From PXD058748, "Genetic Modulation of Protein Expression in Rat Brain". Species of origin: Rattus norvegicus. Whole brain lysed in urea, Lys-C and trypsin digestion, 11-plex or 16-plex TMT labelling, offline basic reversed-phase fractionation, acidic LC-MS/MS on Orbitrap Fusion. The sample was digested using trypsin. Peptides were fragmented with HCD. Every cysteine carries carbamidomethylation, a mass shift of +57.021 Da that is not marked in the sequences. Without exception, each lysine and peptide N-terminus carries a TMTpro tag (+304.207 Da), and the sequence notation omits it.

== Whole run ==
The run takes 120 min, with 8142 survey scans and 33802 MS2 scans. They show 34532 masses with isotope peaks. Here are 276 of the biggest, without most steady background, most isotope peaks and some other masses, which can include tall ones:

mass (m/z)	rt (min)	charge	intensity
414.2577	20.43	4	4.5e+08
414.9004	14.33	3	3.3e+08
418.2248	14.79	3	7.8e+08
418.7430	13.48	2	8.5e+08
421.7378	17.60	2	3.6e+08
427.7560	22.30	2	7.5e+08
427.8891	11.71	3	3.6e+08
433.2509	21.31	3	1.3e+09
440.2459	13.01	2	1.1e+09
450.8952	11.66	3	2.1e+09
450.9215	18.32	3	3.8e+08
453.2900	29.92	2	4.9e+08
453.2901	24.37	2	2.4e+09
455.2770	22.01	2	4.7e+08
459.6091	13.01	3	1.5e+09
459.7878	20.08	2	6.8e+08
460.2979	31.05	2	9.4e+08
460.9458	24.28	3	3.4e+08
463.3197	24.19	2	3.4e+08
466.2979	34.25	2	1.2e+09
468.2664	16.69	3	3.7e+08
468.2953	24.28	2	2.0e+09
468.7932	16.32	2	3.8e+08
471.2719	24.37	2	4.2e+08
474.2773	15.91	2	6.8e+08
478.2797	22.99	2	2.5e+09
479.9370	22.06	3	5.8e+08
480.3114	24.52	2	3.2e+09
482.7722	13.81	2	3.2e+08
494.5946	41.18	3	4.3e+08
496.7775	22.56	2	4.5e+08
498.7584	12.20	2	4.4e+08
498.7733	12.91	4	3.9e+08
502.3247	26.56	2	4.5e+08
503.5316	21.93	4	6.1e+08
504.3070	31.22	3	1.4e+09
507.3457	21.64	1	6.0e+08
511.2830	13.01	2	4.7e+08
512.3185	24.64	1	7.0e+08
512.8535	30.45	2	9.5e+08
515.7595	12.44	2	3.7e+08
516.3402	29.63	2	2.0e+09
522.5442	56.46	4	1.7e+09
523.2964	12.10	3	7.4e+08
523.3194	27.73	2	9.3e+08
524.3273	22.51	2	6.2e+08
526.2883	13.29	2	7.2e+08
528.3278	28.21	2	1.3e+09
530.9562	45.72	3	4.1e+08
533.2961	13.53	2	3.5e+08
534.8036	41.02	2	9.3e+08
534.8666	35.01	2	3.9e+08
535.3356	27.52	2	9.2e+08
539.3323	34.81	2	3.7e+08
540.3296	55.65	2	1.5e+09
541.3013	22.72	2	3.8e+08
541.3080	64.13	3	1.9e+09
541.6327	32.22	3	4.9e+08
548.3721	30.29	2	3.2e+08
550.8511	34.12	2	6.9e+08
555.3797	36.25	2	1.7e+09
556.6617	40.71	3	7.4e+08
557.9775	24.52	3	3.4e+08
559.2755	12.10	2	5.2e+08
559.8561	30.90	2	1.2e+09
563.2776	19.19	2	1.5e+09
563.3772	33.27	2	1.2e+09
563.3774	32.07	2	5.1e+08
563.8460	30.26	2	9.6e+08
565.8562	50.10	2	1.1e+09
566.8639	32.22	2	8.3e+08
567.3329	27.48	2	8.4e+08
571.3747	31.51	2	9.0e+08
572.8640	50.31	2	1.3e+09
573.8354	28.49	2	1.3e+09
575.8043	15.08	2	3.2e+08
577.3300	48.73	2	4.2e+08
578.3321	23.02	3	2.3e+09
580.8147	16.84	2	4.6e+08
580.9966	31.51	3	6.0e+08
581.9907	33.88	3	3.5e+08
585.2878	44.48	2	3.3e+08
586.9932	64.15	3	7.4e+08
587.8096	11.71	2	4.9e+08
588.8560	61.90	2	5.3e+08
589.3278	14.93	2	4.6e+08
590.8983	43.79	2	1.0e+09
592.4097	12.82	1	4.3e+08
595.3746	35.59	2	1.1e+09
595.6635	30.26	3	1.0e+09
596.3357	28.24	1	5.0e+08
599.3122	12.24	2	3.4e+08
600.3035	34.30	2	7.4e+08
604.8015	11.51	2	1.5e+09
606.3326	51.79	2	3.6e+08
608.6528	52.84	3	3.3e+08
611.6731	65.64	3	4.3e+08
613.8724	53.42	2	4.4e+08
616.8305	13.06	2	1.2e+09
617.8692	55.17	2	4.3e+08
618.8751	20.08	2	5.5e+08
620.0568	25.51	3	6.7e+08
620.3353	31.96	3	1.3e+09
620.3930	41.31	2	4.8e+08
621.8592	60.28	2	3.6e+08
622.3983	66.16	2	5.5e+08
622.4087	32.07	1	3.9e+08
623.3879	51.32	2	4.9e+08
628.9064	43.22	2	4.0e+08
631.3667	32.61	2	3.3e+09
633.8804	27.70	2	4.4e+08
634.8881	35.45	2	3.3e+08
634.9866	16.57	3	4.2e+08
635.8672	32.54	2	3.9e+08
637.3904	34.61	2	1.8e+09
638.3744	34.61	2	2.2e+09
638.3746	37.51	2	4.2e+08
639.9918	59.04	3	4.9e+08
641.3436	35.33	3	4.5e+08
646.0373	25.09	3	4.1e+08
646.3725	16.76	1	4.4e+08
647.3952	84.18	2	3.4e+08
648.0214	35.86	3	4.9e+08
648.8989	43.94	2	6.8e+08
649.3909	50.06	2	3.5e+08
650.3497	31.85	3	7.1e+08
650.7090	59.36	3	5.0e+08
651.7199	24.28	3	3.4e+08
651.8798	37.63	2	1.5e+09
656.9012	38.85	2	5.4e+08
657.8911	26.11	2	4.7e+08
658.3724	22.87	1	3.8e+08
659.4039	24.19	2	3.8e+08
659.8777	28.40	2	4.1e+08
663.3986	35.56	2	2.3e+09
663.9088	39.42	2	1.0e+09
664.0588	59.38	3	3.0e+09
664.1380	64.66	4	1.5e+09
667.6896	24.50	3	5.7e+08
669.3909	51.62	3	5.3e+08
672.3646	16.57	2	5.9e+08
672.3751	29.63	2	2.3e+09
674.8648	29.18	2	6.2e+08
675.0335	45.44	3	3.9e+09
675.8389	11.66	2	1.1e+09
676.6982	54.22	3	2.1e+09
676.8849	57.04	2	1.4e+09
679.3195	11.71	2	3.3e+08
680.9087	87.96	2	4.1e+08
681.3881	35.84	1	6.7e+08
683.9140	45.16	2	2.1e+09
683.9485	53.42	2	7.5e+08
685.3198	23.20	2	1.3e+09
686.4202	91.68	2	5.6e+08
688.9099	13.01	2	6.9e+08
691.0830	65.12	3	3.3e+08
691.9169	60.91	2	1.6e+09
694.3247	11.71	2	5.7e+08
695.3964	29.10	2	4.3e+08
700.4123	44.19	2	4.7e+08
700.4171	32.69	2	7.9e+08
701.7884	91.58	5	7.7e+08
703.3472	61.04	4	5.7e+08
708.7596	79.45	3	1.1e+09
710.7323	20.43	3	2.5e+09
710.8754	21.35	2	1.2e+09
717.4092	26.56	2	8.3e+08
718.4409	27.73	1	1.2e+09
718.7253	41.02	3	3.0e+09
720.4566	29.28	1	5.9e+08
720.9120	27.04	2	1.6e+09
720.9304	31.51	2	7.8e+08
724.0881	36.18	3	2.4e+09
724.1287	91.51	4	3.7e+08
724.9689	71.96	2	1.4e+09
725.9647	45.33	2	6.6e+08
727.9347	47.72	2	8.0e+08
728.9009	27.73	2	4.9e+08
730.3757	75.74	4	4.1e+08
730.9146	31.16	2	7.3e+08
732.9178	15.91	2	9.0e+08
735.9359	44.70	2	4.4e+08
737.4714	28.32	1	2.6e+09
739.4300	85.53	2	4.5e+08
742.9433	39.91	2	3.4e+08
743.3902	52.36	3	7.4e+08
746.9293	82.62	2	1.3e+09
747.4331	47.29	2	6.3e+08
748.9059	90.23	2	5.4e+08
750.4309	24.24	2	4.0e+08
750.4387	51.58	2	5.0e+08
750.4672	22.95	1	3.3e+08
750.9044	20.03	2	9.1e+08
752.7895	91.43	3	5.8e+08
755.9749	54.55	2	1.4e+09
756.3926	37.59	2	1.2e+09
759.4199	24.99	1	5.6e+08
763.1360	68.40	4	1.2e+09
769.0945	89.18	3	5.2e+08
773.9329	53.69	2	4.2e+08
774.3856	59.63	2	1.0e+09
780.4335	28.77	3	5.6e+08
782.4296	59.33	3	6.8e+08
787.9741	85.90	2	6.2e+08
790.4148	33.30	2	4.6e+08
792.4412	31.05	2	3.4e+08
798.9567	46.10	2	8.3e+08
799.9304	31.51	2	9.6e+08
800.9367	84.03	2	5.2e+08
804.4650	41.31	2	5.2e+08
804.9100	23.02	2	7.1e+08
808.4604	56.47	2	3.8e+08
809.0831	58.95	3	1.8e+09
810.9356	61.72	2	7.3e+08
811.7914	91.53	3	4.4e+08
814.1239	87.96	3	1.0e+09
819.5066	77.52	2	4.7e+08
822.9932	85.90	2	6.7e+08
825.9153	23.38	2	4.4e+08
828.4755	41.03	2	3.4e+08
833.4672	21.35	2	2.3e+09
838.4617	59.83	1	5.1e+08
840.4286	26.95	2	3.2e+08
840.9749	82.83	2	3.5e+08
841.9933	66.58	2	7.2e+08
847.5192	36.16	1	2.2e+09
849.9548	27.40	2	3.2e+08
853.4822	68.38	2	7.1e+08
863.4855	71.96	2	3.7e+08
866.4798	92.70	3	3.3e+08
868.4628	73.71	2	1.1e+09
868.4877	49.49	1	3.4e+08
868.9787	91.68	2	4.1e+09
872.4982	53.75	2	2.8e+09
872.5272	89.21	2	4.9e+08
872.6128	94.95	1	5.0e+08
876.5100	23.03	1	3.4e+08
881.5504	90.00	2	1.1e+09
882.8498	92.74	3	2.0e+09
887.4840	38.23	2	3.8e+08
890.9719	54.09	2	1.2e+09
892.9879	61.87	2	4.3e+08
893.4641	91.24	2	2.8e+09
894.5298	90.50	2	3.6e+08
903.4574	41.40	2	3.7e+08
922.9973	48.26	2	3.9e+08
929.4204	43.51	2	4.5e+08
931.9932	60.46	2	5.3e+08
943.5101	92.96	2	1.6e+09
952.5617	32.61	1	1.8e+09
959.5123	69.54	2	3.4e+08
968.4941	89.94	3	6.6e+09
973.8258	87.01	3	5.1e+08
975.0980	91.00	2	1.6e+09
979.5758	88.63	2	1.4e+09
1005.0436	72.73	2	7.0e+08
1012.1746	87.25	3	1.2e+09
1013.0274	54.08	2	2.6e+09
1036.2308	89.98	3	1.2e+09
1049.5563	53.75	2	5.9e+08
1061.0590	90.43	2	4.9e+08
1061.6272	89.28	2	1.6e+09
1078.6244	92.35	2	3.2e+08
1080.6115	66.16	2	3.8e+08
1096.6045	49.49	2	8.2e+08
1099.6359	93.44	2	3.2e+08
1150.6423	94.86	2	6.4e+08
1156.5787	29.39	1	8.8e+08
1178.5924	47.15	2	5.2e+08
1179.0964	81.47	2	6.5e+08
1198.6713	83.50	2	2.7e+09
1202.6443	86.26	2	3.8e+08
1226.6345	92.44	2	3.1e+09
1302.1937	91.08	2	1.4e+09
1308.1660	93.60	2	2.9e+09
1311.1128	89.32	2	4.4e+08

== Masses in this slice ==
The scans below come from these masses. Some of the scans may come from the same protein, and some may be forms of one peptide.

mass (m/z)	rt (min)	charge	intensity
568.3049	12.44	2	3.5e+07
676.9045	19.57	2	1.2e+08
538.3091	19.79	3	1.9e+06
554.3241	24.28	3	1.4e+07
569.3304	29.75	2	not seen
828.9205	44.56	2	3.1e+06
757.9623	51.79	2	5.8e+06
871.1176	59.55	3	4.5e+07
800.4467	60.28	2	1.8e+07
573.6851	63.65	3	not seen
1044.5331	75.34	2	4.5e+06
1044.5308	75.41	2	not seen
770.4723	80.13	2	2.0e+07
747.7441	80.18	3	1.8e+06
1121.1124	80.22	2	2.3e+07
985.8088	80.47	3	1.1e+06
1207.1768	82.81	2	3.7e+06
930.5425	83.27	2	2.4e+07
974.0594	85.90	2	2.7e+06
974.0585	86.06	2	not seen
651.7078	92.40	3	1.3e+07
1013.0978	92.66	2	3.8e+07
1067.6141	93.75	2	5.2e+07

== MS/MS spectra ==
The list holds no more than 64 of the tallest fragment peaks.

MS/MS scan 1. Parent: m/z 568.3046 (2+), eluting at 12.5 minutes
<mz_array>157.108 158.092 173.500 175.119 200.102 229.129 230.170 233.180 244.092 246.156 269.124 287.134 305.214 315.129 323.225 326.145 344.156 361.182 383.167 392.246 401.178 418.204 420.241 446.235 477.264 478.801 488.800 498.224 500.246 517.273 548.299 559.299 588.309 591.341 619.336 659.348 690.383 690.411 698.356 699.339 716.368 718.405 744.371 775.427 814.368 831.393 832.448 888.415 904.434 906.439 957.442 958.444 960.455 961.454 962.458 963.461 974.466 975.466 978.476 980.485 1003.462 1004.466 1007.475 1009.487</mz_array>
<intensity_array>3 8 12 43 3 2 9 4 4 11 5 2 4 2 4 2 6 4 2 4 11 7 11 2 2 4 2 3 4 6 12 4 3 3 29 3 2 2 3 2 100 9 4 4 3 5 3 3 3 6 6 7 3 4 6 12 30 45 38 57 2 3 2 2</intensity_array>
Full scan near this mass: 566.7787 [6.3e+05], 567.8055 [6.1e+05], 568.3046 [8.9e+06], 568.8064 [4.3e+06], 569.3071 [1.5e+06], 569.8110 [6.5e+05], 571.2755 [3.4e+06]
Interpreted peaks: 175.119 (y1) | 361.182 (y3) | 418.204 (y4) | 517.273 (y5) | 588.309 (y6) | 659.348 (y7) | 716.368 (y8) | 420.241 (b1) | 477.264 (b2) | 548.299 (b3) | 619.336 (b4) | 718.405 (b5) | 775.427 (b6) | 832.448 (b7) | 157.108 (y1-H2O) | 158.092 (y1-NH3) | 287.134 (y2-NH3) | 344.156 (y3-NH3) | 401.178 (y4-NH3) | 500.246 (y5-NH3) | 698.356 (y8-H2O) | 699.339 (y8-NH3) | 392.246 (a1) | 591.341 (a4) | 690.411 (a5) | 559.299 (p-H2O++) | 200.102 (int(GAA)) | 244.092 (int(GGE)) | 305.214 (tag ion)
Call: DGAAVGGER (99%)

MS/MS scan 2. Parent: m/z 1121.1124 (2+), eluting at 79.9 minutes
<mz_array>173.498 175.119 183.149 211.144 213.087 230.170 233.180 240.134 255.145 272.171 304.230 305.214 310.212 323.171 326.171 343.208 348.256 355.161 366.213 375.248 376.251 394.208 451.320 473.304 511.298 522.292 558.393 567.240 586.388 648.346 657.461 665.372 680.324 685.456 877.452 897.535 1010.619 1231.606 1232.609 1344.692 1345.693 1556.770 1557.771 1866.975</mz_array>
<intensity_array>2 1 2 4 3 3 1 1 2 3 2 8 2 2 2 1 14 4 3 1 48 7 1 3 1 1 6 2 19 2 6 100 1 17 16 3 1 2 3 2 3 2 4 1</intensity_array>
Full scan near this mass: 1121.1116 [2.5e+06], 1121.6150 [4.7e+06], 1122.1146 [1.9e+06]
Interpreted peaks: 175.119 (y1) | 272.171 (y2) | 343.208 (y3) | 511.298 (y5) | 665.372 (y7) | 877.452 (y9) | 1231.606 (y13) | 1344.692 (y14) | 1556.770 (y16) | 376.251 (b1) | 473.304 (b2) | 586.388 (b3) | 685.456 (b4) | 897.535 (b6) | 1010.619 (b7) | 255.145 (y2-NH3) | 648.346 (y7-NH3) | 348.256 (a1) | 558.393 (a3) | 657.461 (a4) | 183.149 (int(PL-CO)) | 211.144 (int(PL)) | 213.087 (int(PD)) | 240.134 (int(PAA)) | 310.212 (int(PLV)) | 323.171 (int(PGPA)) | 326.171 (int(PDI)) | 355.161 (int(PAAD)) | 394.208 (int(PGPAA)) | 522.292 (int(PLVPD)) | 567.240 (int(PAADPD)) | 305.214 (tag ion)
Call: APLVPDIPAADPDPGPAAPR (99%)

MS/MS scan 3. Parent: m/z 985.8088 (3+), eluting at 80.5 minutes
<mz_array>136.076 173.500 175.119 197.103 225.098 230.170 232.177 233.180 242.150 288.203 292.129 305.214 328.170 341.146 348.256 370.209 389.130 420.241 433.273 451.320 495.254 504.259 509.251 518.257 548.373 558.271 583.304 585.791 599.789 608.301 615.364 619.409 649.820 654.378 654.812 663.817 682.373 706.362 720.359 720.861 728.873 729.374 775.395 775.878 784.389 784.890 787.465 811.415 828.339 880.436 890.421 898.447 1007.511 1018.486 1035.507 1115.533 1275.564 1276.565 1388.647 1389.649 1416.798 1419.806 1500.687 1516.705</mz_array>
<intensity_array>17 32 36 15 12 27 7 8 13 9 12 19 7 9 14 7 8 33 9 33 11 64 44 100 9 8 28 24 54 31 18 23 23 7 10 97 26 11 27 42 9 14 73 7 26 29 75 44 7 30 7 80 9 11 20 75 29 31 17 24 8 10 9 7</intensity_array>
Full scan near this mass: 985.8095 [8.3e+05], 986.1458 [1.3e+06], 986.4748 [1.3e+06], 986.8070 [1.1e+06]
Interpreted peaks: 175.119 (y1) | 288.203 (y2) | 615.364 (y5) | 775.395 (y6) | 890.421 (y7) | 1018.486 (y9) | 1115.533 (y10) | 558.271 (y10++) | 1275.564 (y11) | 1388.647 (y12) | 1516.705 (y13) | 420.241 (b1) | 583.304 (b2) | 682.373 (b3) | 811.415 (b4) | 898.447 (b5) | 1035.507 (b6) | 518.257 (b6++) | 599.789 (b7++) | 663.817 (b8++) | 720.359 (b9++) | 784.389 (b10++) | 880.436 (b5-H2O) | 509.251 (b6-H2O++) | 654.812 (b8-H2O++) | 775.878 (b10-NH3++) | 1276.565 (b19-NH3++) | 654.378 (a3) | 1007.511 (a6) | 197.103 (int(SH-CO)) | 225.098 (int(SH)) | 242.150 (int(QL)) | 292.129 (int(YQ)) | 328.170 (int(PMV)) | 341.146 (int(PGAD)) | 370.209 (int(QLQ)) | 389.130 (int(CPM)) | 136.076 (immonium Y) | 305.214 (tag ion) | 720.861 (b9++ isotope) | 784.890 (b10++ isotope) | 1389.649 (y12 isotope)
Call: DYVESHYQLQLCPGADCPMVIR (99%)

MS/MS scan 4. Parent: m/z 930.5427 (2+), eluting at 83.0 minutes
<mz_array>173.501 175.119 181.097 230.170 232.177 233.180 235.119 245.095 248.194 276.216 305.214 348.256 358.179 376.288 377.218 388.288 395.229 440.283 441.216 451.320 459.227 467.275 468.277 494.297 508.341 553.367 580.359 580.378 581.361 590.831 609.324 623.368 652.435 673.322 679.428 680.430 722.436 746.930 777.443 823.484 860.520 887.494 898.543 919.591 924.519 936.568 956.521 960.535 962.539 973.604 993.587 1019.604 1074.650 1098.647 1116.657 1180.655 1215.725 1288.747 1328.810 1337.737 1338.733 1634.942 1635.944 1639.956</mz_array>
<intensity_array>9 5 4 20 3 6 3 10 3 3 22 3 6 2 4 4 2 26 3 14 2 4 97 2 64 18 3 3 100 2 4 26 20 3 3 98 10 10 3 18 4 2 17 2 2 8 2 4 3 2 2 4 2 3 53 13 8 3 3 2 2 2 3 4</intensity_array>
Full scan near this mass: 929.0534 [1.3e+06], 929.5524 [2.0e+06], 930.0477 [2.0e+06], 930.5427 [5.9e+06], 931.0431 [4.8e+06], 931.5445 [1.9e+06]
Interpreted peaks: 451.320 (y1) | 508.341 (y2) | 623.368 (y3) | 722.436 (y4) | 823.484 (y5) | 936.568 (y6) | 1180.655 (y8) | 590.831 (y8++) | 468.277 (b1) | 581.361 (b2) | 680.430 (b3) | 924.519 (b5) | 1019.604 (y7-CH4SO) | 1116.657 (y8-CH4SO) | 1215.725 (y9-CH4SO) | 1328.810 (y10-CH4SO) | 860.520 (b5-CH4SO) | 973.604 (b6-CH4SO) | 1074.650 (b7-CH4SO) | 1288.747 (b9-CH4SO) | 440.283 (a1) | 553.367 (a2) | 652.435 (a3) | 898.543 (p-CH4SO++) | 245.095 (int(PM[Oxidation])) | 358.179 (int(PM[Oxidation]I)) | 459.227 (int(PM[Oxidation]IT)) | 673.322 (int(PM[Oxidation]ITVD)) | 305.214 (tag ion)
Call: YIVPM[Oxidation]ITVDGK (99%)

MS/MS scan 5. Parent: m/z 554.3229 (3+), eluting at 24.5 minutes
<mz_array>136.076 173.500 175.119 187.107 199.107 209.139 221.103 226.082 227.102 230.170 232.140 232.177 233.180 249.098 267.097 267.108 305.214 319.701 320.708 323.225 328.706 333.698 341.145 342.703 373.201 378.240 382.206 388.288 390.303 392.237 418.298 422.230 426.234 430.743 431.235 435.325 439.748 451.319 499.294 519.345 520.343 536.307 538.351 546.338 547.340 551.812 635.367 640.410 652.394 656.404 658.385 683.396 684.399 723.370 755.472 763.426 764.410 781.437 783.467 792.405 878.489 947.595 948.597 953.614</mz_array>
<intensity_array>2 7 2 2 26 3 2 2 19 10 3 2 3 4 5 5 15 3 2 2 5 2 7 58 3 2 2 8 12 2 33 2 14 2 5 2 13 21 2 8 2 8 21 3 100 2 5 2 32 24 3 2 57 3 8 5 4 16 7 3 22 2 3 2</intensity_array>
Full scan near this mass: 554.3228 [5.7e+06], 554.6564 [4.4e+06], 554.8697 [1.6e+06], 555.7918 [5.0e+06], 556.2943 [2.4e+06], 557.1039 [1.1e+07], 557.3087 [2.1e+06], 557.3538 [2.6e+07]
Interpreted peaks: 451.319 (y1) | 538.351 (y2) | 652.394 (y3) | 781.437 (y4) | 878.489 (y5) | 439.748 (y5++) | 418.298 (b1) | 547.340 (b2) | 684.399 (b3) | 342.703 (b3++) | 783.467 (b4) | 392.237 (b4++) | 520.343 (y2-H2O) | 635.367 (y3-NH3) | 763.426 (y4-H2O) | 764.410 (y4-NH3) | 430.743 (y5-H2O++) | 431.235 (y5-NH3++) | 333.698 (b3-H2O++) | 390.303 (a1) | 519.345 (a2) | 656.404 (a3) | 755.472 (a4) | 199.107 (int(PE-CO)) | 227.102 (int(PE)) | 249.098 (int(EH-H2O)) | 267.108 (int(EH)) | 341.145 (int(PEN)) | 305.214 (tag ion)
Call: IEHVPENSK (99%)

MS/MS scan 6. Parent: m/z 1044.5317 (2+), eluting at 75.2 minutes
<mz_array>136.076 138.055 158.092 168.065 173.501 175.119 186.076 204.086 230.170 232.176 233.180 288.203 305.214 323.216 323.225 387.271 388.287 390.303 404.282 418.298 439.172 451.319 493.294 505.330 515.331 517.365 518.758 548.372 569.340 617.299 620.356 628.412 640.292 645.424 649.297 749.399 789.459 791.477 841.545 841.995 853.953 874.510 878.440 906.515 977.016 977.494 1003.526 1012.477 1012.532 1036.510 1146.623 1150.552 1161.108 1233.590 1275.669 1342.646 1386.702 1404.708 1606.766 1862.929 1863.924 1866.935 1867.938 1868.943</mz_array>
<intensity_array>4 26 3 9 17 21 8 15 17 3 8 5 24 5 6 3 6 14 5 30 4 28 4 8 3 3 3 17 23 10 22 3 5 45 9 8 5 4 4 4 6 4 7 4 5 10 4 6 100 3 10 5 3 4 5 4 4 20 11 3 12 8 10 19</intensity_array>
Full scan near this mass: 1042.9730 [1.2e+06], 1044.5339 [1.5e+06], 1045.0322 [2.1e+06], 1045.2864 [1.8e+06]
Interpreted peaks: 175.119 (y1) | 387.271 (y3) | 515.331 (y4) | 628.412 (y5) | 791.477 (y6) | 418.298 (b1) | 505.330 (b2) | 620.356 (b3) | 749.399 (b4) | 878.440 (b5) | 1036.510 (b7) | 1150.552 (b8) | 158.092 (y1-NH3) | 874.510 (y7-CH4SO) | 1146.623 (y10-CH4SO) | 1275.669 (y11-CH4SO) | 1404.708 (y12-CH4SO) | 1606.766 (y14-CH4SO) | 1233.590 (b9-CH4SO) | 390.303 (a1) | 1012.532 (p-CH4SO++) | 136.076 (immonium Y) | 305.214 (tag ion)
Call: LSDEEGTNM[Oxidation]YLQLVR (99%)

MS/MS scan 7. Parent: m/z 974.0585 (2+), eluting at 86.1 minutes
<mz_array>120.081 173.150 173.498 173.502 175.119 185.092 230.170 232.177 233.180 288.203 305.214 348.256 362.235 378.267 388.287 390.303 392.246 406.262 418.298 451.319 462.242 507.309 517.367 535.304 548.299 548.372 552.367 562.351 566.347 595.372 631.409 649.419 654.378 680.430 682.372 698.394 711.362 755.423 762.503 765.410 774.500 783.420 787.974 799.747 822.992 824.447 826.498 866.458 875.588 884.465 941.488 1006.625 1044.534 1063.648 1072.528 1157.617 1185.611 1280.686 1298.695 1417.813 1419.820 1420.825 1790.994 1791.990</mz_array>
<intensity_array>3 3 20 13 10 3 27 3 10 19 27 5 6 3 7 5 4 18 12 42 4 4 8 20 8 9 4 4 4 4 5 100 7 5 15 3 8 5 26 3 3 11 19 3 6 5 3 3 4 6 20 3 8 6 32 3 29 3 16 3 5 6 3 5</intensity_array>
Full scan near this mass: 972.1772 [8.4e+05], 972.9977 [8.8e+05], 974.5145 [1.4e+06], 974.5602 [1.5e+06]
Interpreted peaks: 451.319 (y1) | 552.367 (y2) | 649.419 (y3) | 762.503 (y4) | 875.588 (y5) | 1006.625 (y6) | 1063.648 (y7) | 406.262 (b1) | 535.304 (b2) | 682.372 (b3) | 783.420 (b4) | 884.465 (b5) | 941.488 (b6) | 1072.528 (b7) | 1185.611 (b8) | 1298.695 (b9) | 631.409 (y3-H2O) | 698.394 (y10-NH3++) | 765.410 (b4-H2O) | 866.458 (b5-H2O) | 1280.686 (b9-H2O) | 378.267 (a1) | 507.309 (a2) | 654.378 (a3) | 755.423 (a4) | 1044.534 (a7) | 1157.617 (a8) | 120.081 (immonium F) | 305.214 (tag ion)
Call: TEFTTGMILPTK (99%)

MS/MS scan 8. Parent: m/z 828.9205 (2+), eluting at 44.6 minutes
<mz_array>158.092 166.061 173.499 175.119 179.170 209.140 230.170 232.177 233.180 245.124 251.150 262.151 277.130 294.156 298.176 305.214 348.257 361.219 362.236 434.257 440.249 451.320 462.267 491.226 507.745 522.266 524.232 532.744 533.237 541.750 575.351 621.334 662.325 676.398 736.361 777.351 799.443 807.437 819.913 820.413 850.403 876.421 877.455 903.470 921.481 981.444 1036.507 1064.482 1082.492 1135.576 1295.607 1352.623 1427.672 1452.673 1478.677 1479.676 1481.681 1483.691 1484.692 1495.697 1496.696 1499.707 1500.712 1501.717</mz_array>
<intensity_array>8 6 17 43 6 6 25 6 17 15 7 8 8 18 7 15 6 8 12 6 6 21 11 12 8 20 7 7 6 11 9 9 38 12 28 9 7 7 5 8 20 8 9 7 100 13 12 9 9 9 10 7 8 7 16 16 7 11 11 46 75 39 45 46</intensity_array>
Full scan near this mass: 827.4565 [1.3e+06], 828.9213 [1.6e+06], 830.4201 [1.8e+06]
Interpreted peaks: 175.119 (y1) | 262.151 (y2) | 361.219 (y3) | 462.267 (y4) | 575.351 (y5) | 676.398 (y6) | 807.437 (y7) | 921.481 (y8) | 1036.507 (y9) | 1135.576 (y10) | 1295.607 (y11) | 362.236 (b1) | 522.266 (b2) | 621.334 (b3) | 736.361 (b4) | 850.403 (b5) | 981.444 (b6) | 1082.492 (b7) | 158.092 (y1-NH3) | 245.124 (y2-NH3) | 903.470 (y8-H2O) | 1064.482 (b7-H2O) | 819.913 (p-H2O++) | 820.413 (p-NH3++) | 305.214 (tag ion)
Call: GCVDNMTLTVSR (99%)

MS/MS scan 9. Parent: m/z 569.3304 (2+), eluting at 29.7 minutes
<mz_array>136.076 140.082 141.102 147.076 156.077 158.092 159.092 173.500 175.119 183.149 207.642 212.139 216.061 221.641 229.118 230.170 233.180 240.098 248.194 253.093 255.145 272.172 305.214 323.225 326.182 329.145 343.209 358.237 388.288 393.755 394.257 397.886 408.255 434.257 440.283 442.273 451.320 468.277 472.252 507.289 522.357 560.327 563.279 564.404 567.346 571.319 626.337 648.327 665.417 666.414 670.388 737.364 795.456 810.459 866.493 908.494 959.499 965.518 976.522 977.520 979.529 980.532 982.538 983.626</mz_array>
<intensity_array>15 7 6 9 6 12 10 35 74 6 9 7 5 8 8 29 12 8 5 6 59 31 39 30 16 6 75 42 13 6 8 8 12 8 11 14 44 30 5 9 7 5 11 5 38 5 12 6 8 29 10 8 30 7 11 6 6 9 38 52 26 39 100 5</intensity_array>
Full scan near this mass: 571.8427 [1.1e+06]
Interpreted peaks: 175.119 (y1) | 272.172 (y2) | 343.209 (y3) | 472.252 (y4) | 571.319 (y5) | 670.388 (y6) | 468.277 (b1) | 567.346 (b2) | 666.414 (b3) | 795.456 (b4) | 866.493 (b5) | 158.092 (y1-NH3) | 255.145 (y2-NH3) | 326.182 (y3-NH3) | 440.283 (a1) | 560.327 (p-H2O++) | 136.076 (immonium Y) | 305.214 (tag ion)
Call: YVVEAPR (99%)

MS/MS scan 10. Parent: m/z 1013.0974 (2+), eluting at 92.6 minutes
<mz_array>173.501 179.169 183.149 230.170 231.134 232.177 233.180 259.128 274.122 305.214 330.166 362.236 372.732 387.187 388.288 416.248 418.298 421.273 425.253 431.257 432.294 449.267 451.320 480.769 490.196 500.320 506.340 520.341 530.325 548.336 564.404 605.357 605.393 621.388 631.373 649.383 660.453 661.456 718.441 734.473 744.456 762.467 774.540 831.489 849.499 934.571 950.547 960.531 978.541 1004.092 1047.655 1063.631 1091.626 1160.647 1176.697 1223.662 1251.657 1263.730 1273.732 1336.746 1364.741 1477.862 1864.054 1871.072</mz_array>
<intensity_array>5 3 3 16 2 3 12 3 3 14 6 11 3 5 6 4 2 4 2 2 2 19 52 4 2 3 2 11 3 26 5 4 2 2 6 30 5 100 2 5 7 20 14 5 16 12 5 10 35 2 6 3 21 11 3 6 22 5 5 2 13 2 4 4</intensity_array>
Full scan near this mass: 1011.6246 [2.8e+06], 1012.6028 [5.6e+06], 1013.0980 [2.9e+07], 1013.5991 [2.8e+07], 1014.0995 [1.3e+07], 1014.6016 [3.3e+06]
Interpreted peaks: 451.320 (y1) | 564.404 (y2) | 661.456 (y3) | 774.540 (y4) | 934.571 (y5) | 1047.655 (y6) | 1176.697 (y7) | 1263.730 (y8) | 1477.862 (y10) | 362.236 (b1) | 449.267 (b2) | 548.336 (b3) | 649.383 (b4) | 762.467 (b5) | 849.499 (b6) | 978.541 (b7) | 1091.626 (b8) | 1251.657 (b9) | 1364.741 (b10) | 431.257 (b2-H2O) | 530.325 (b3-H2O) | 631.373 (b4-H2O) | 744.456 (b5-H2O) | 831.489 (b6-H2O) | 960.531 (b7-H2O) | 421.273 (a2) | 520.341 (a3) | 621.388 (a4) | 734.473 (a5) | 950.547 (a7) | 1063.631 (a8) | 1223.662 (a9) | 1336.746 (a10) | 1004.092 (p-H2O++) | 274.122 (int(IC)) | 330.166 (int(LSE)) | 490.196 (int(SEIC)) | 305.214 (tag ion)
Call: GSVTLSEICLPLK (99%)

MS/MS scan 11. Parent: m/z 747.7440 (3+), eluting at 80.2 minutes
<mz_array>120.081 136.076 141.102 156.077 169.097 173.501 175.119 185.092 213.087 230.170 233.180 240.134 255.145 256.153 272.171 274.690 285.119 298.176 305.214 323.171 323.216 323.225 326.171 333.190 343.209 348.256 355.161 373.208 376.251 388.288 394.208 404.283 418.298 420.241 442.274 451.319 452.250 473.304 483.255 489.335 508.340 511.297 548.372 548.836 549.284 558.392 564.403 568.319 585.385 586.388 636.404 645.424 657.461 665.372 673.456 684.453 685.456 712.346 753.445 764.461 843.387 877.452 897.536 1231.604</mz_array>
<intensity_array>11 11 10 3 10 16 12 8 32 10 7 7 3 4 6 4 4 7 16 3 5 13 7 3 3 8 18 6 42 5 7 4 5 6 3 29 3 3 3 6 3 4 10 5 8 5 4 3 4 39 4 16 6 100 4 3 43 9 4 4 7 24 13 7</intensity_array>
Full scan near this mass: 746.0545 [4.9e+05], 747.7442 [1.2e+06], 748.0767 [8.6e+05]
Same neutral mass as scan 2, at another charge and at about the same time. Recurring here: scan 2's b6, y1, y2, y3, y5, y7, y9 and y13.
Interpreted peaks: 175.119 (y1) | 272.171 (y2) | 343.209 (y3) | 511.297 (y5) | 256.153 (y5++) | 568.319 (y6) | 665.372 (y7) | 333.190 (y7++) | 877.452 (y9) | 1231.604 (y13) | 376.251 (b1) | 473.304 (b2) | 586.388 (b3) | 685.456 (b4) | 897.536 (b6) | 255.145 (y2-NH3) | 348.256 (a1) | 558.392 (a3) | 657.461 (a4) | 141.102 (int(PA-CO)) | 169.097 (int(PA)) | 185.092 (int(PD-CO)) | 213.087 (int(PD)) | 240.134 (int(PAA)) | 323.171 (int(PGPA)) | 326.171 (int(PDI)) | 355.161 (int(PAAD)) | 394.208 (int(PGPAA)) | 305.214 (tag ion)
Call: APLVPDIPAADPDPGPAAPR (99%)

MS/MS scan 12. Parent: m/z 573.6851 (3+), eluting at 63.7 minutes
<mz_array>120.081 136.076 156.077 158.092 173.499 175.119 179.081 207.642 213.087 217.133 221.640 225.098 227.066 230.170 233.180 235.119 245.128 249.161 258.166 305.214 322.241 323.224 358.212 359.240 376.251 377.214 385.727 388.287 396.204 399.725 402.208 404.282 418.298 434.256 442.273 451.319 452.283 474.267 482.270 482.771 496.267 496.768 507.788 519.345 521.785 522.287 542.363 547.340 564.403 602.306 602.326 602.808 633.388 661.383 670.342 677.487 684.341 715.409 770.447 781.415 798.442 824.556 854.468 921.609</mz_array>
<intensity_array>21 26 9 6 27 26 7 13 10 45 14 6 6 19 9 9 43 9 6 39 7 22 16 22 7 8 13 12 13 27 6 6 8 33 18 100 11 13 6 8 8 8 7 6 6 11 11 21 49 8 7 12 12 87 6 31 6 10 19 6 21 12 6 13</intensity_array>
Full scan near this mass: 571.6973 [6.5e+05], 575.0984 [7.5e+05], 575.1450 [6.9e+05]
Interpreted peaks: 451.319 (y1) | 564.403 (y2) | 677.487 (y3) | 824.556 (y4) | 921.609 (y5) | 434.256 (b1) | 547.340 (b2) | 661.383 (b3) | 798.442 (b4) | 399.725 (b4++) | 521.785 (b6++) | 781.415 (b4-NH3) | 519.345 (a2) | 633.388 (a3) | 770.447 (a4) | 217.133 (int(PF-CO)) | 235.119 (int(HP)) | 245.128 (int(PF)) | 358.212 (int(PFL)) | 120.081 (immonium F) | 305.214 (tag ion)
Call: EINHPFLIK (99%)

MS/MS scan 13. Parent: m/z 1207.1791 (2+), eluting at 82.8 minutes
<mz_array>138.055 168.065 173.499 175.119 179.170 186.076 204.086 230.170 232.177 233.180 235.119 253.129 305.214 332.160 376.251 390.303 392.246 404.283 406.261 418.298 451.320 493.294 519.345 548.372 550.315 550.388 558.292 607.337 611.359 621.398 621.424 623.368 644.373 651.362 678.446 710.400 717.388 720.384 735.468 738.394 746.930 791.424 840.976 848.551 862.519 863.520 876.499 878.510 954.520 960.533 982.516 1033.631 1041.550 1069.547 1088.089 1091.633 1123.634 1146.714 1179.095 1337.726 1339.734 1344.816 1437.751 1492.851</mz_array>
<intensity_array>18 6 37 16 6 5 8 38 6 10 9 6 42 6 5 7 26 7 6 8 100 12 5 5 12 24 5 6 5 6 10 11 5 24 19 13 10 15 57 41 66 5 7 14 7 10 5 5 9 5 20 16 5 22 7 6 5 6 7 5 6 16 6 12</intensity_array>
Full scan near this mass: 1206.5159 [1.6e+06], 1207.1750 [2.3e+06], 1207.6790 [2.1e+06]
Interpreted peaks: 451.320 (y1) | 550.388 (y2) | 621.424 (y3) | 678.446 (y4) | 735.468 (y5) | 848.551 (y6) | 1033.631 (y8) | 1146.714 (y9) | 1344.816 (y11) | 392.246 (b1) | 493.294 (b2) | 550.315 (b3) | 651.362 (b4) | 738.394 (b5) | 982.516 (b7) | 1069.547 (b8) | 1437.751 (b12) | 720.384 (b5-H2O) | 623.368 (a4) | 710.400 (a5) | 954.520 (a7) | 1041.550 (a8) | 332.160 (int(SPF)) | 305.214 (tag ion)
Call: STGTSPFSPTLGQIGGAVK (99%)

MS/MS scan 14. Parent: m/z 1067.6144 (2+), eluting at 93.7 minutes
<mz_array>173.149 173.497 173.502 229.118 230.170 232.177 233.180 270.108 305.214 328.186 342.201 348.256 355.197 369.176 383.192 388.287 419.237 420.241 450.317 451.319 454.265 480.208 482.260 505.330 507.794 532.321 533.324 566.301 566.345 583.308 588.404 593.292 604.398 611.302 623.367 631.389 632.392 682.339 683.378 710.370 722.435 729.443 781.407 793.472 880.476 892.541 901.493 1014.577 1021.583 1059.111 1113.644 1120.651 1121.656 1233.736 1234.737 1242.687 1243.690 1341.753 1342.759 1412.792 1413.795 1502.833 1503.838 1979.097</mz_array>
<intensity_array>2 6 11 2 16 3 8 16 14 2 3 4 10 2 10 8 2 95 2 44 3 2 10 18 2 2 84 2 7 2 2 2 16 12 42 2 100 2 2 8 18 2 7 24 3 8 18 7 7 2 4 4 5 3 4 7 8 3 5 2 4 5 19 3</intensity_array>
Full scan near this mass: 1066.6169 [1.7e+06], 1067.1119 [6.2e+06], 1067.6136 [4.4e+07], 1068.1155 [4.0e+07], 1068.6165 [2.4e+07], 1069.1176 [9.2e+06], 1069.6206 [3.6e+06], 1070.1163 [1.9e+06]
Interpreted peaks: 451.319 (y1) | 566.345 (y2) | 623.367 (y3) | 722.435 (y4) | 793.472 (y5) | 892.541 (y6) | 1021.583 (y7) | 1120.651 (y8) | 1233.736 (y9) | 1502.833 (y12) | 420.241 (b1) | 533.324 (b2) | 632.392 (b3) | 729.443 (b4) | 901.493 (b6) | 1014.577 (b7) | 1113.644 (b8) | 1242.687 (b9) | 1341.753 (b10) | 1412.792 (b11) | 505.330 (a2) | 604.398 (a3) | 229.118 (int(DI)) | 270.108 (int(PGD)) | 328.186 (int(DIV)) | 342.201 (int(IVE)) | 369.176 (int(VPGD)) | 383.192 (int(PGDI)) | 482.260 (int(PGDIV)) | 611.302 (int(PGDIVE)) | 305.214 (tag ion) | 1121.656 (y8 isotope) | 1234.737 (y9 isotope) | 1243.690 (b9 isotope) | 1342.759 (b10 isotope)
Call: DIVPGDIVEVAVGDK (99%)

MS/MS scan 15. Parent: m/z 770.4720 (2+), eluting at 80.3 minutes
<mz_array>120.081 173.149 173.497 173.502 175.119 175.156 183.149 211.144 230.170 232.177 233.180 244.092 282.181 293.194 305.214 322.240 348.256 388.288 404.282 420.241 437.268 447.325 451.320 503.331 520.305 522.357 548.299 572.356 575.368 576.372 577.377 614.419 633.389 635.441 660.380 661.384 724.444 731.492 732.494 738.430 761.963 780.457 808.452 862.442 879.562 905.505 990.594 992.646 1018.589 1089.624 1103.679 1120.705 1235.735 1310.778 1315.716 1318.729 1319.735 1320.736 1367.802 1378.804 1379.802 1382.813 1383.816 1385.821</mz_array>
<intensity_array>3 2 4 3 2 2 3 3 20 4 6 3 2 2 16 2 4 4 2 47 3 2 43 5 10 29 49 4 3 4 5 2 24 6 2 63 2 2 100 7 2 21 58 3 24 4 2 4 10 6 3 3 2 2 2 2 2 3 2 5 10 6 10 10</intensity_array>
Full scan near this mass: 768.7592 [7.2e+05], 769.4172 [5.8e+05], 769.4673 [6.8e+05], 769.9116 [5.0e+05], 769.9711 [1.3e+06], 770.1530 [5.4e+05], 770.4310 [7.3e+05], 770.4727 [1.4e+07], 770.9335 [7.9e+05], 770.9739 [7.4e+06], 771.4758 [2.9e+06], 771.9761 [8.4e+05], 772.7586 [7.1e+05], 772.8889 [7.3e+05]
Interpreted peaks: 451.320 (y1) | 522.357 (y2) | 635.441 (y3) | 732.494 (y4) | 879.562 (y5) | 992.646 (y6) | 1120.705 (y7) | 420.241 (b1) | 548.299 (b2) | 661.384 (b3) | 808.452 (b4) | 905.505 (b5) | 1018.589 (b6) | 1089.624 (b7) | 1103.679 (y7-NH3) | 520.305 (a2) | 633.389 (a3) | 780.457 (a4) | 990.594 (a6) | 761.963 (p-NH3++) | 183.149 (int(PL-CO)) | 211.144 (int(PL)) | 282.181 (int(PLA)) | 120.081 (immonium F) | 305.214 (tag ion)
Call: DQLFPLAK (99%)

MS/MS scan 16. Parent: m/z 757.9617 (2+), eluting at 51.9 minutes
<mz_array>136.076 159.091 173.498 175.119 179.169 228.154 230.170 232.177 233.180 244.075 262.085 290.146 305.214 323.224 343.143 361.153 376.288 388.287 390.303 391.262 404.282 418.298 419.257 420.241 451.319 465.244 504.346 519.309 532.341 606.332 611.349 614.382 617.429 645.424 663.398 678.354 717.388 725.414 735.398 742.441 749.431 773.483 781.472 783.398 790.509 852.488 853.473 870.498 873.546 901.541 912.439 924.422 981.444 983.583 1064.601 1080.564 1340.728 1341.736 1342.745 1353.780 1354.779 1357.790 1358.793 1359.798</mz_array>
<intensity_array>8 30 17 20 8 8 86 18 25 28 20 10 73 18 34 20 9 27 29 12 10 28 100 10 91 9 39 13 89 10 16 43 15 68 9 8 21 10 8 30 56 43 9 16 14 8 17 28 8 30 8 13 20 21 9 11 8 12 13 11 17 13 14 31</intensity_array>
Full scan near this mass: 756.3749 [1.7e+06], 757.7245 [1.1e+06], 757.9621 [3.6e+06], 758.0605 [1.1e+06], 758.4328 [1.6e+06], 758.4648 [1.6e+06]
Interpreted peaks: 451.319 (y1) | 614.382 (y2) | 742.441 (y3) | 870.498 (y4) | 983.583 (y5) | 419.257 (b1) | 532.341 (b2) | 645.424 (b3) | 773.483 (b4) | 901.541 (b5) | 1064.601 (b6) | 725.414 (y3-NH3) | 852.488 (y4-H2O) | 853.473 (y4-NH3) | 391.262 (a1) | 504.346 (a2) | 617.429 (a3) | 873.546 (a5) | 136.076 (immonium Y) | 305.214 (tag ion)
Call: NIIQQYK (45%) / NLLQQYK (45%) / NLIQQYK (10%)
These differ only by I and L, which have the same mass.

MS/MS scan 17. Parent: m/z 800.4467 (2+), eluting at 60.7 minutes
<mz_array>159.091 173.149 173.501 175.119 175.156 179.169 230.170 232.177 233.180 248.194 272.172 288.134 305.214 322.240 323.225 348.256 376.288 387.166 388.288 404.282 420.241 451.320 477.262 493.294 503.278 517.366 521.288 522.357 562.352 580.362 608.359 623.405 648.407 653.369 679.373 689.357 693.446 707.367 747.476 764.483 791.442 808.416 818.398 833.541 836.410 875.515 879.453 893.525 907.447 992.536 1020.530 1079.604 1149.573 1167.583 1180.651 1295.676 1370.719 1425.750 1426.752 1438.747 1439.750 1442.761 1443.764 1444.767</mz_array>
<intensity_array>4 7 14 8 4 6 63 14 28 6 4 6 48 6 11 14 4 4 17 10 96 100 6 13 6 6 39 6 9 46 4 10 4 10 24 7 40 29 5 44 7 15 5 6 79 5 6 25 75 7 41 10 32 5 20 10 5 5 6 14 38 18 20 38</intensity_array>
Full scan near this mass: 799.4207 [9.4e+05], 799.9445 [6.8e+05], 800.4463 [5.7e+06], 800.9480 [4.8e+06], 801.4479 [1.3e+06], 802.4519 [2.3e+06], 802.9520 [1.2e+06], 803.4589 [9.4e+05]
Interpreted peaks: 451.320 (y1) | 580.362 (y2) | 693.446 (y3) | 764.483 (y4) | 893.525 (y5) | 1079.604 (y6) | 1180.651 (y7) | 420.241 (b1) | 521.288 (b2) | 707.367 (b3) | 836.410 (b4) | 907.447 (b5) | 1020.530 (b6) | 1149.573 (b7) | 562.352 (y2-H2O) | 875.515 (y5-H2O) | 503.278 (b2-H2O) | 689.357 (b3-H2O) | 818.398 (b4-H2O) | 493.294 (a2) | 679.373 (a3) | 808.416 (a4) | 879.453 (a5) | 992.536 (a6) | 791.442 (p-H2O++) | 288.134 (int(TW)) | 387.166 (int(WEA)) | 159.091 (immonium W) | 305.214 (tag ion)
Call: DTWEALEK (99%)

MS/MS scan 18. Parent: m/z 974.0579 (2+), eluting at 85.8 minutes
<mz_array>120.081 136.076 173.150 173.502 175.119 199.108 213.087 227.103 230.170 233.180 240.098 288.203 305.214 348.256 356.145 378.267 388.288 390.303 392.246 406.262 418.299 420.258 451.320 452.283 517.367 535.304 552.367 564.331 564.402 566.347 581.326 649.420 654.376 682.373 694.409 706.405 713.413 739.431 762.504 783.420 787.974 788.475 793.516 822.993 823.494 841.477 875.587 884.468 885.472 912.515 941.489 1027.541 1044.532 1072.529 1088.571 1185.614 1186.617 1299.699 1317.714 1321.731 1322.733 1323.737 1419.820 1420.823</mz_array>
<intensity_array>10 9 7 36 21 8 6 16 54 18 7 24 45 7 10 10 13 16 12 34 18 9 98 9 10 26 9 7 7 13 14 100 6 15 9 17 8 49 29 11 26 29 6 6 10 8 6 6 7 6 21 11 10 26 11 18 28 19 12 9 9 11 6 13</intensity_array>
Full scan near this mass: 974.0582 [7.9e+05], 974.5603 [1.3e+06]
Same precursor as scan 7 and at about the same time. Recurring here: scan 7's b6, b7, b8, y1, y2, y3, y4 and y5.
Interpreted peaks: 451.320 (y1) | 552.367 (y2) | 649.420 (y3) | 762.504 (y4) | 875.587 (y5) | 406.262 (b1) | 535.304 (b2) | 682.373 (b3) | 783.420 (b4) | 884.468 (b5) | 941.489 (b6) | 1072.529 (b7) | 1185.614 (b8) | 378.267 (a1) | 654.376 (a3) | 1044.532 (a7) | 120.081 (immonium F) | 305.214 (tag ion)
Call: TEFTTGMILPTK (99%)

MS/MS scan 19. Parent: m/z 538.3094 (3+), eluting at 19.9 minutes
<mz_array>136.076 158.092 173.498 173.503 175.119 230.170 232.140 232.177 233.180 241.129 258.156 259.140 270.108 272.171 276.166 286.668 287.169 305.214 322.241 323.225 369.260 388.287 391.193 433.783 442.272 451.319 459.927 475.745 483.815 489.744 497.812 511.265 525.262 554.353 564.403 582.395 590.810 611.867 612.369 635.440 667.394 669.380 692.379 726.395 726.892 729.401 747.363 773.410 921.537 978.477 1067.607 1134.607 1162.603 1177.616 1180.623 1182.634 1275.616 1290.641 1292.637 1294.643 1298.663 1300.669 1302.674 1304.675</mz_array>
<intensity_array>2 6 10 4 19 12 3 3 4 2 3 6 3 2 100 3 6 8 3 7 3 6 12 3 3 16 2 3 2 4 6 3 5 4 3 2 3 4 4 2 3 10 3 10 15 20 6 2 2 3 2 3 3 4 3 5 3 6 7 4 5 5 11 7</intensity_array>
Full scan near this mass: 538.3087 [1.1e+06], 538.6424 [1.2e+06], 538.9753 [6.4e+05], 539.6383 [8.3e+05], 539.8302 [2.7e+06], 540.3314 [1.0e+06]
Interpreted peaks: 175.119 (y1) | 276.166 (y2) | 391.193 (y3) | 747.363 (y7) | 369.260 (b1++) | 433.783 (b2++) | 497.812 (b4++) | 554.353 (b5++) | 611.867 (b6++) | 669.380 (b7++) | 158.092 (y1-NH3) | 258.156 (y2-H2O) | 259.140 (y2-NH3) | 305.214 (tag ion) | 612.369 (b6++ isotope)
Call: KEGALDDTR (95%)

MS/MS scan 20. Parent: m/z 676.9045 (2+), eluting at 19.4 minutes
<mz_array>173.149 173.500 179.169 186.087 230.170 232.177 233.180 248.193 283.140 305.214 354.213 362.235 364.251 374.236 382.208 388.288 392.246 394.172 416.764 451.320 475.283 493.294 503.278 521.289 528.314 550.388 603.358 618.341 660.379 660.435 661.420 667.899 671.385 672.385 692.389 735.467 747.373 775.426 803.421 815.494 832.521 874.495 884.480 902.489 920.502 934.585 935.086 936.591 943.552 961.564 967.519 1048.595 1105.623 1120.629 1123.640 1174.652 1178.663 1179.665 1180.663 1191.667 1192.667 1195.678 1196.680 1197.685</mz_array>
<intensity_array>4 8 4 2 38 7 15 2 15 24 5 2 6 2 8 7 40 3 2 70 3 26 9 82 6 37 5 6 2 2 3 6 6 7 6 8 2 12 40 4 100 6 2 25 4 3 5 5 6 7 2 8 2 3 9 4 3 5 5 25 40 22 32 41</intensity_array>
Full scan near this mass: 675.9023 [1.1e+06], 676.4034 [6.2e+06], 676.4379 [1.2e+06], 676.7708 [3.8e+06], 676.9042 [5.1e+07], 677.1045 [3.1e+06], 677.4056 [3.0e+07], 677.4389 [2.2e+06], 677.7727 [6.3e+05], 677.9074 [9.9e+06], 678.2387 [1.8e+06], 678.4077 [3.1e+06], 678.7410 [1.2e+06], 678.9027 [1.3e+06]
Interpreted peaks: 451.320 (y1) | 550.388 (y2) | 735.467 (y4) | 832.521 (y5) | 416.764 (y5++) | 961.564 (y6) | 392.246 (b1) | 521.289 (b2) | 618.341 (b3) | 803.421 (b5) | 902.489 (b6) | 660.435 (y3-H2O) | 661.420 (y3-NH3) | 815.494 (y5-NH3) | 943.552 (y6-H2O) | 503.278 (b2-H2O) | 884.480 (b6-H2O) | 364.251 (a1) | 493.294 (a2) | 775.426 (a5) | 874.495 (a6) | 667.899 (p-H2O++) | 186.087 (int(GQ)) | 283.140 (int(PGQ)) | 382.208 (int(PGQV)) | 305.214 (tag ion)
Call: SEPGQVK (60%)

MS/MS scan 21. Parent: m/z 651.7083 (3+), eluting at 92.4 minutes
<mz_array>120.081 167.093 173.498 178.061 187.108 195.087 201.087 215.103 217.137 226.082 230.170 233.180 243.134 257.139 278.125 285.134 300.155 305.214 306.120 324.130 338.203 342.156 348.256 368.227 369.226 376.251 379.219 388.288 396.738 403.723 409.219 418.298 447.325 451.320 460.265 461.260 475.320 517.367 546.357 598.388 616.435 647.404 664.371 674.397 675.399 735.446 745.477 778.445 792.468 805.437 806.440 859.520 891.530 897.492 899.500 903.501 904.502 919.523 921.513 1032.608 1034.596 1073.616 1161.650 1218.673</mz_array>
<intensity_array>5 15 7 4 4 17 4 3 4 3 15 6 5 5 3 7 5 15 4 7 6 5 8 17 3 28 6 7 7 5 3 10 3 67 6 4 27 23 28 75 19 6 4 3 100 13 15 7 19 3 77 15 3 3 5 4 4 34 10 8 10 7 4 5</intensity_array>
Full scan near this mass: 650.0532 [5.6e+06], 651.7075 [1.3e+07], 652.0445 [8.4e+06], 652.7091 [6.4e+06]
Interpreted peaks: 451.320 (y1) | 598.388 (y2) | 735.446 (y3) | 368.227 (y3++) | 792.468 (y4) | 396.738 (y4++) | 921.513 (y5) | 461.260 (y5++) | 1034.596 (y6) | 376.251 (b1) | 475.320 (b2) | 546.357 (b3) | 675.399 (b4) | 806.440 (b5) | 919.523 (b6) | 1032.608 (b7) | 1161.650 (b8) | 1218.673 (b9) | 903.501 (y5-H2O) | 348.256 (a1) | 447.325 (a2) | 647.404 (a4) | 778.445 (a5) | 891.530 (a6) | 167.093 (int(GH-CO)) | 195.087 (int(GH)) | 201.087 (int(AE)) | 243.134 (int(LE)) | 257.139 (int(HF-CO)) | 285.134 (int(HF)) | 300.155 (int(VAE)) | 306.120 (int(EGH-H2O)) | 324.130 (int(EGH)) | 342.156 (int(GHF)) | 120.081 (immonium F) | 305.214 (tag ion) | 904.502 (y5-H2O isotope)
Call: AVAEMILEGHFK (99%)

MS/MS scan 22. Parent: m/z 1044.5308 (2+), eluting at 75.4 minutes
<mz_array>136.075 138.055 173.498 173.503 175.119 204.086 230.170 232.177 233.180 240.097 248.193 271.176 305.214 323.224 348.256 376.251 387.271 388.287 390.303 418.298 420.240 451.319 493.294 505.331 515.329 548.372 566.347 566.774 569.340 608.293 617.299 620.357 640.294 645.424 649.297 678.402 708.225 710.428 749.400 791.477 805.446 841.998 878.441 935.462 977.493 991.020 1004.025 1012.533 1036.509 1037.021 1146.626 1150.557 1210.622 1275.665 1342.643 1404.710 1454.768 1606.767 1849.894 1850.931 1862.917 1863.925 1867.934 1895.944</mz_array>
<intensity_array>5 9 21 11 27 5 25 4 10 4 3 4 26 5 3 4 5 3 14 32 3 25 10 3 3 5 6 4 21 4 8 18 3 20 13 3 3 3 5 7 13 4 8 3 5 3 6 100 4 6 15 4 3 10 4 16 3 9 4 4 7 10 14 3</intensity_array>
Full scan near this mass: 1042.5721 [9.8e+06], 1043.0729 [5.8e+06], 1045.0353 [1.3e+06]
Same precursor as scan 6 and at about the same time. The peaks in common include scan 6's b4, b5, b7, b8, y1, y3, y4 and y6.
Interpreted peaks: 175.119 (y1) | 387.271 (y3) | 515.329 (y4) | 791.477 (y6) | 1210.622 (y10) | 418.298 (b1) | 505.331 (b2) | 620.357 (b3) | 749.400 (b4) | 878.441 (b5) | 935.462 (b6) | 1036.509 (b7) | 1150.557 (b8) | 1146.626 (y10-CH4SO) | 1275.665 (y11-CH4SO) | 1404.710 (y12-CH4SO) | 1606.767 (y14-CH4SO) | 1895.944 (b14-H2O) | 390.303 (a1) | 1012.533 (p-CH4SO++) | 136.075 (immonium Y) | 305.214 (tag ion)
Call: LSDEEGTNM[Oxidation]YLQLVR (99%)

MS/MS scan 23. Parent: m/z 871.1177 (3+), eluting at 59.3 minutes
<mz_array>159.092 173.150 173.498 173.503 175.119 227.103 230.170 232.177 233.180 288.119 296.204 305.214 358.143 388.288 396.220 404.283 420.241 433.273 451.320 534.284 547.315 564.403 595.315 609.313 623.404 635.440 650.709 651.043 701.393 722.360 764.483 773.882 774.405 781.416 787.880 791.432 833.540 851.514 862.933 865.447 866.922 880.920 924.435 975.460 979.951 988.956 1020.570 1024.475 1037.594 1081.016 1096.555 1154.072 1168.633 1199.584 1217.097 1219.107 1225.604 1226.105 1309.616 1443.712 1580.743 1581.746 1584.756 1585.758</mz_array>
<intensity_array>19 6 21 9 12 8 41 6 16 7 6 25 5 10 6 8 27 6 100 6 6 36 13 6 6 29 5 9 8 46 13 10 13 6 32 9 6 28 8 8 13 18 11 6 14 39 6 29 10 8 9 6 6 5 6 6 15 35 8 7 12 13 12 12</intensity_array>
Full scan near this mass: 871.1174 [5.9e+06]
Interpreted peaks: 451.320 (y1) | 564.403 (y2) | 635.440 (y3) | 764.483 (y4) | 851.514 (y5) | 1037.594 (y6) | 1168.633 (y7) | 1096.555 (y17++) | 420.241 (b1) | 534.284 (b2) | 791.432 (b4) | 396.220 (b4++) | 609.313 (b9++) | 1443.712 (b11) | 722.360 (b11++) | 787.880 (b12++) | 880.920 (b13++) | 924.435 (b14++) | 988.956 (b15++) | 1024.475 (b16++) | 1081.016 (b17++) | 1020.570 (y6-NH3) | 774.405 (b4-NH3) | 979.951 (b15-H2O++) | 865.447 (p-NH3+++) | 227.103 (int(PE)) | 288.119 (int(SEA)) | 358.143 (int(PEM)) | 159.092 (immonium W) | 305.214 (tag ion)
Call: DNTRPGANSPEMWSEAIK (99%)

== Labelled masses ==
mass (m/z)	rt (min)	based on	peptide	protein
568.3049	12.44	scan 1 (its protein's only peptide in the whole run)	DGAAVGGER	Xkr7 (rests on one peptide)
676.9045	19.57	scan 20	SEPGQVK (uncertain)	Akr1a1, if the peptide is right
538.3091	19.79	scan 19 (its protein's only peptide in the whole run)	KEGALDDTR	Clu (rests on one peptide)
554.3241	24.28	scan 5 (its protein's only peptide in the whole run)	IEHVPENSK	Atg2b (rests on one peptide)
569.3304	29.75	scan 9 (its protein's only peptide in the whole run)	YVVEAPR	Zdhhc8 (rests on one peptide)
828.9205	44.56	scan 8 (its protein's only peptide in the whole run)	GCVDNMTLTVSR	Pdlim1 (rests on one peptide)
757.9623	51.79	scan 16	NIIQQYK (I or L uncertain)	Pik3c2a
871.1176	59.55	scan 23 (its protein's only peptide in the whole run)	DNTRPGANSPEMWSEAIK	Ddx1 (rests on one peptide)
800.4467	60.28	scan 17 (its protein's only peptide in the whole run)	DTWEALEK	Akr1c15 (rests on one peptide)
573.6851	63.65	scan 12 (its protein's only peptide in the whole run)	EINHPFLIK	Prkx (rests on one peptide)
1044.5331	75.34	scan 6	LSDEEGTNM[Oxidation]YLQLVR	Necab2
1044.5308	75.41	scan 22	LSDEEGTNM[Oxidation]YLQLVR	Necab2
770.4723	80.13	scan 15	DQLFPLAK	Nos1
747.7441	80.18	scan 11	APLVPDIPAADPDPGPAAPR	Necab2
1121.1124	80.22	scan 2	APLVPDIPAADPDPGPAAPR	Necab2
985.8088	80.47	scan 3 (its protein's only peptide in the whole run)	DYVESHYQLQLCPGADCPMVIR	Arih2 (rests on one peptide)
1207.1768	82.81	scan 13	STGTSPFSPTLGQIGGAVK	Pik3c2a
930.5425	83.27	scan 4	YIVPM[Oxidation]ITVDGK	Akr1a1
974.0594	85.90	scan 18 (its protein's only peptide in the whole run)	TEFTTGMILPTK	Ahsa2 (rests on one peptide)
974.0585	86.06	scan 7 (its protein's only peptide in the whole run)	TEFTTGMILPTK	Ahsa2 (rests on one peptide)
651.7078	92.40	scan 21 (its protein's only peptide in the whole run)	AVAEMILEGHFK	Foxred1 (rests on one peptide)
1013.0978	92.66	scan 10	GSVTLSEICLPLK	Anln
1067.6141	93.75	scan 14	DIVPGDIVEVAVGDK	Atp2a3 (or a close relative)

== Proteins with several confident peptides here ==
- Scans 2, 6, 11 and 22: 2 peptides of N-terminal EF-hand calcium-binding protein 2 (Necab2, F1LQY6). These scans cover residues 43-62 and 278-292 of its 389 residues.
- Scans 13 and 16: 2 peptides of Phosphatidylinositol 4-phosphate 3-kinase C2 domain-containing subunit alpha (Pik3c2a, D3ZTF6). These scans cover residues 858-864 and 1547-1565 of its 1687 residues.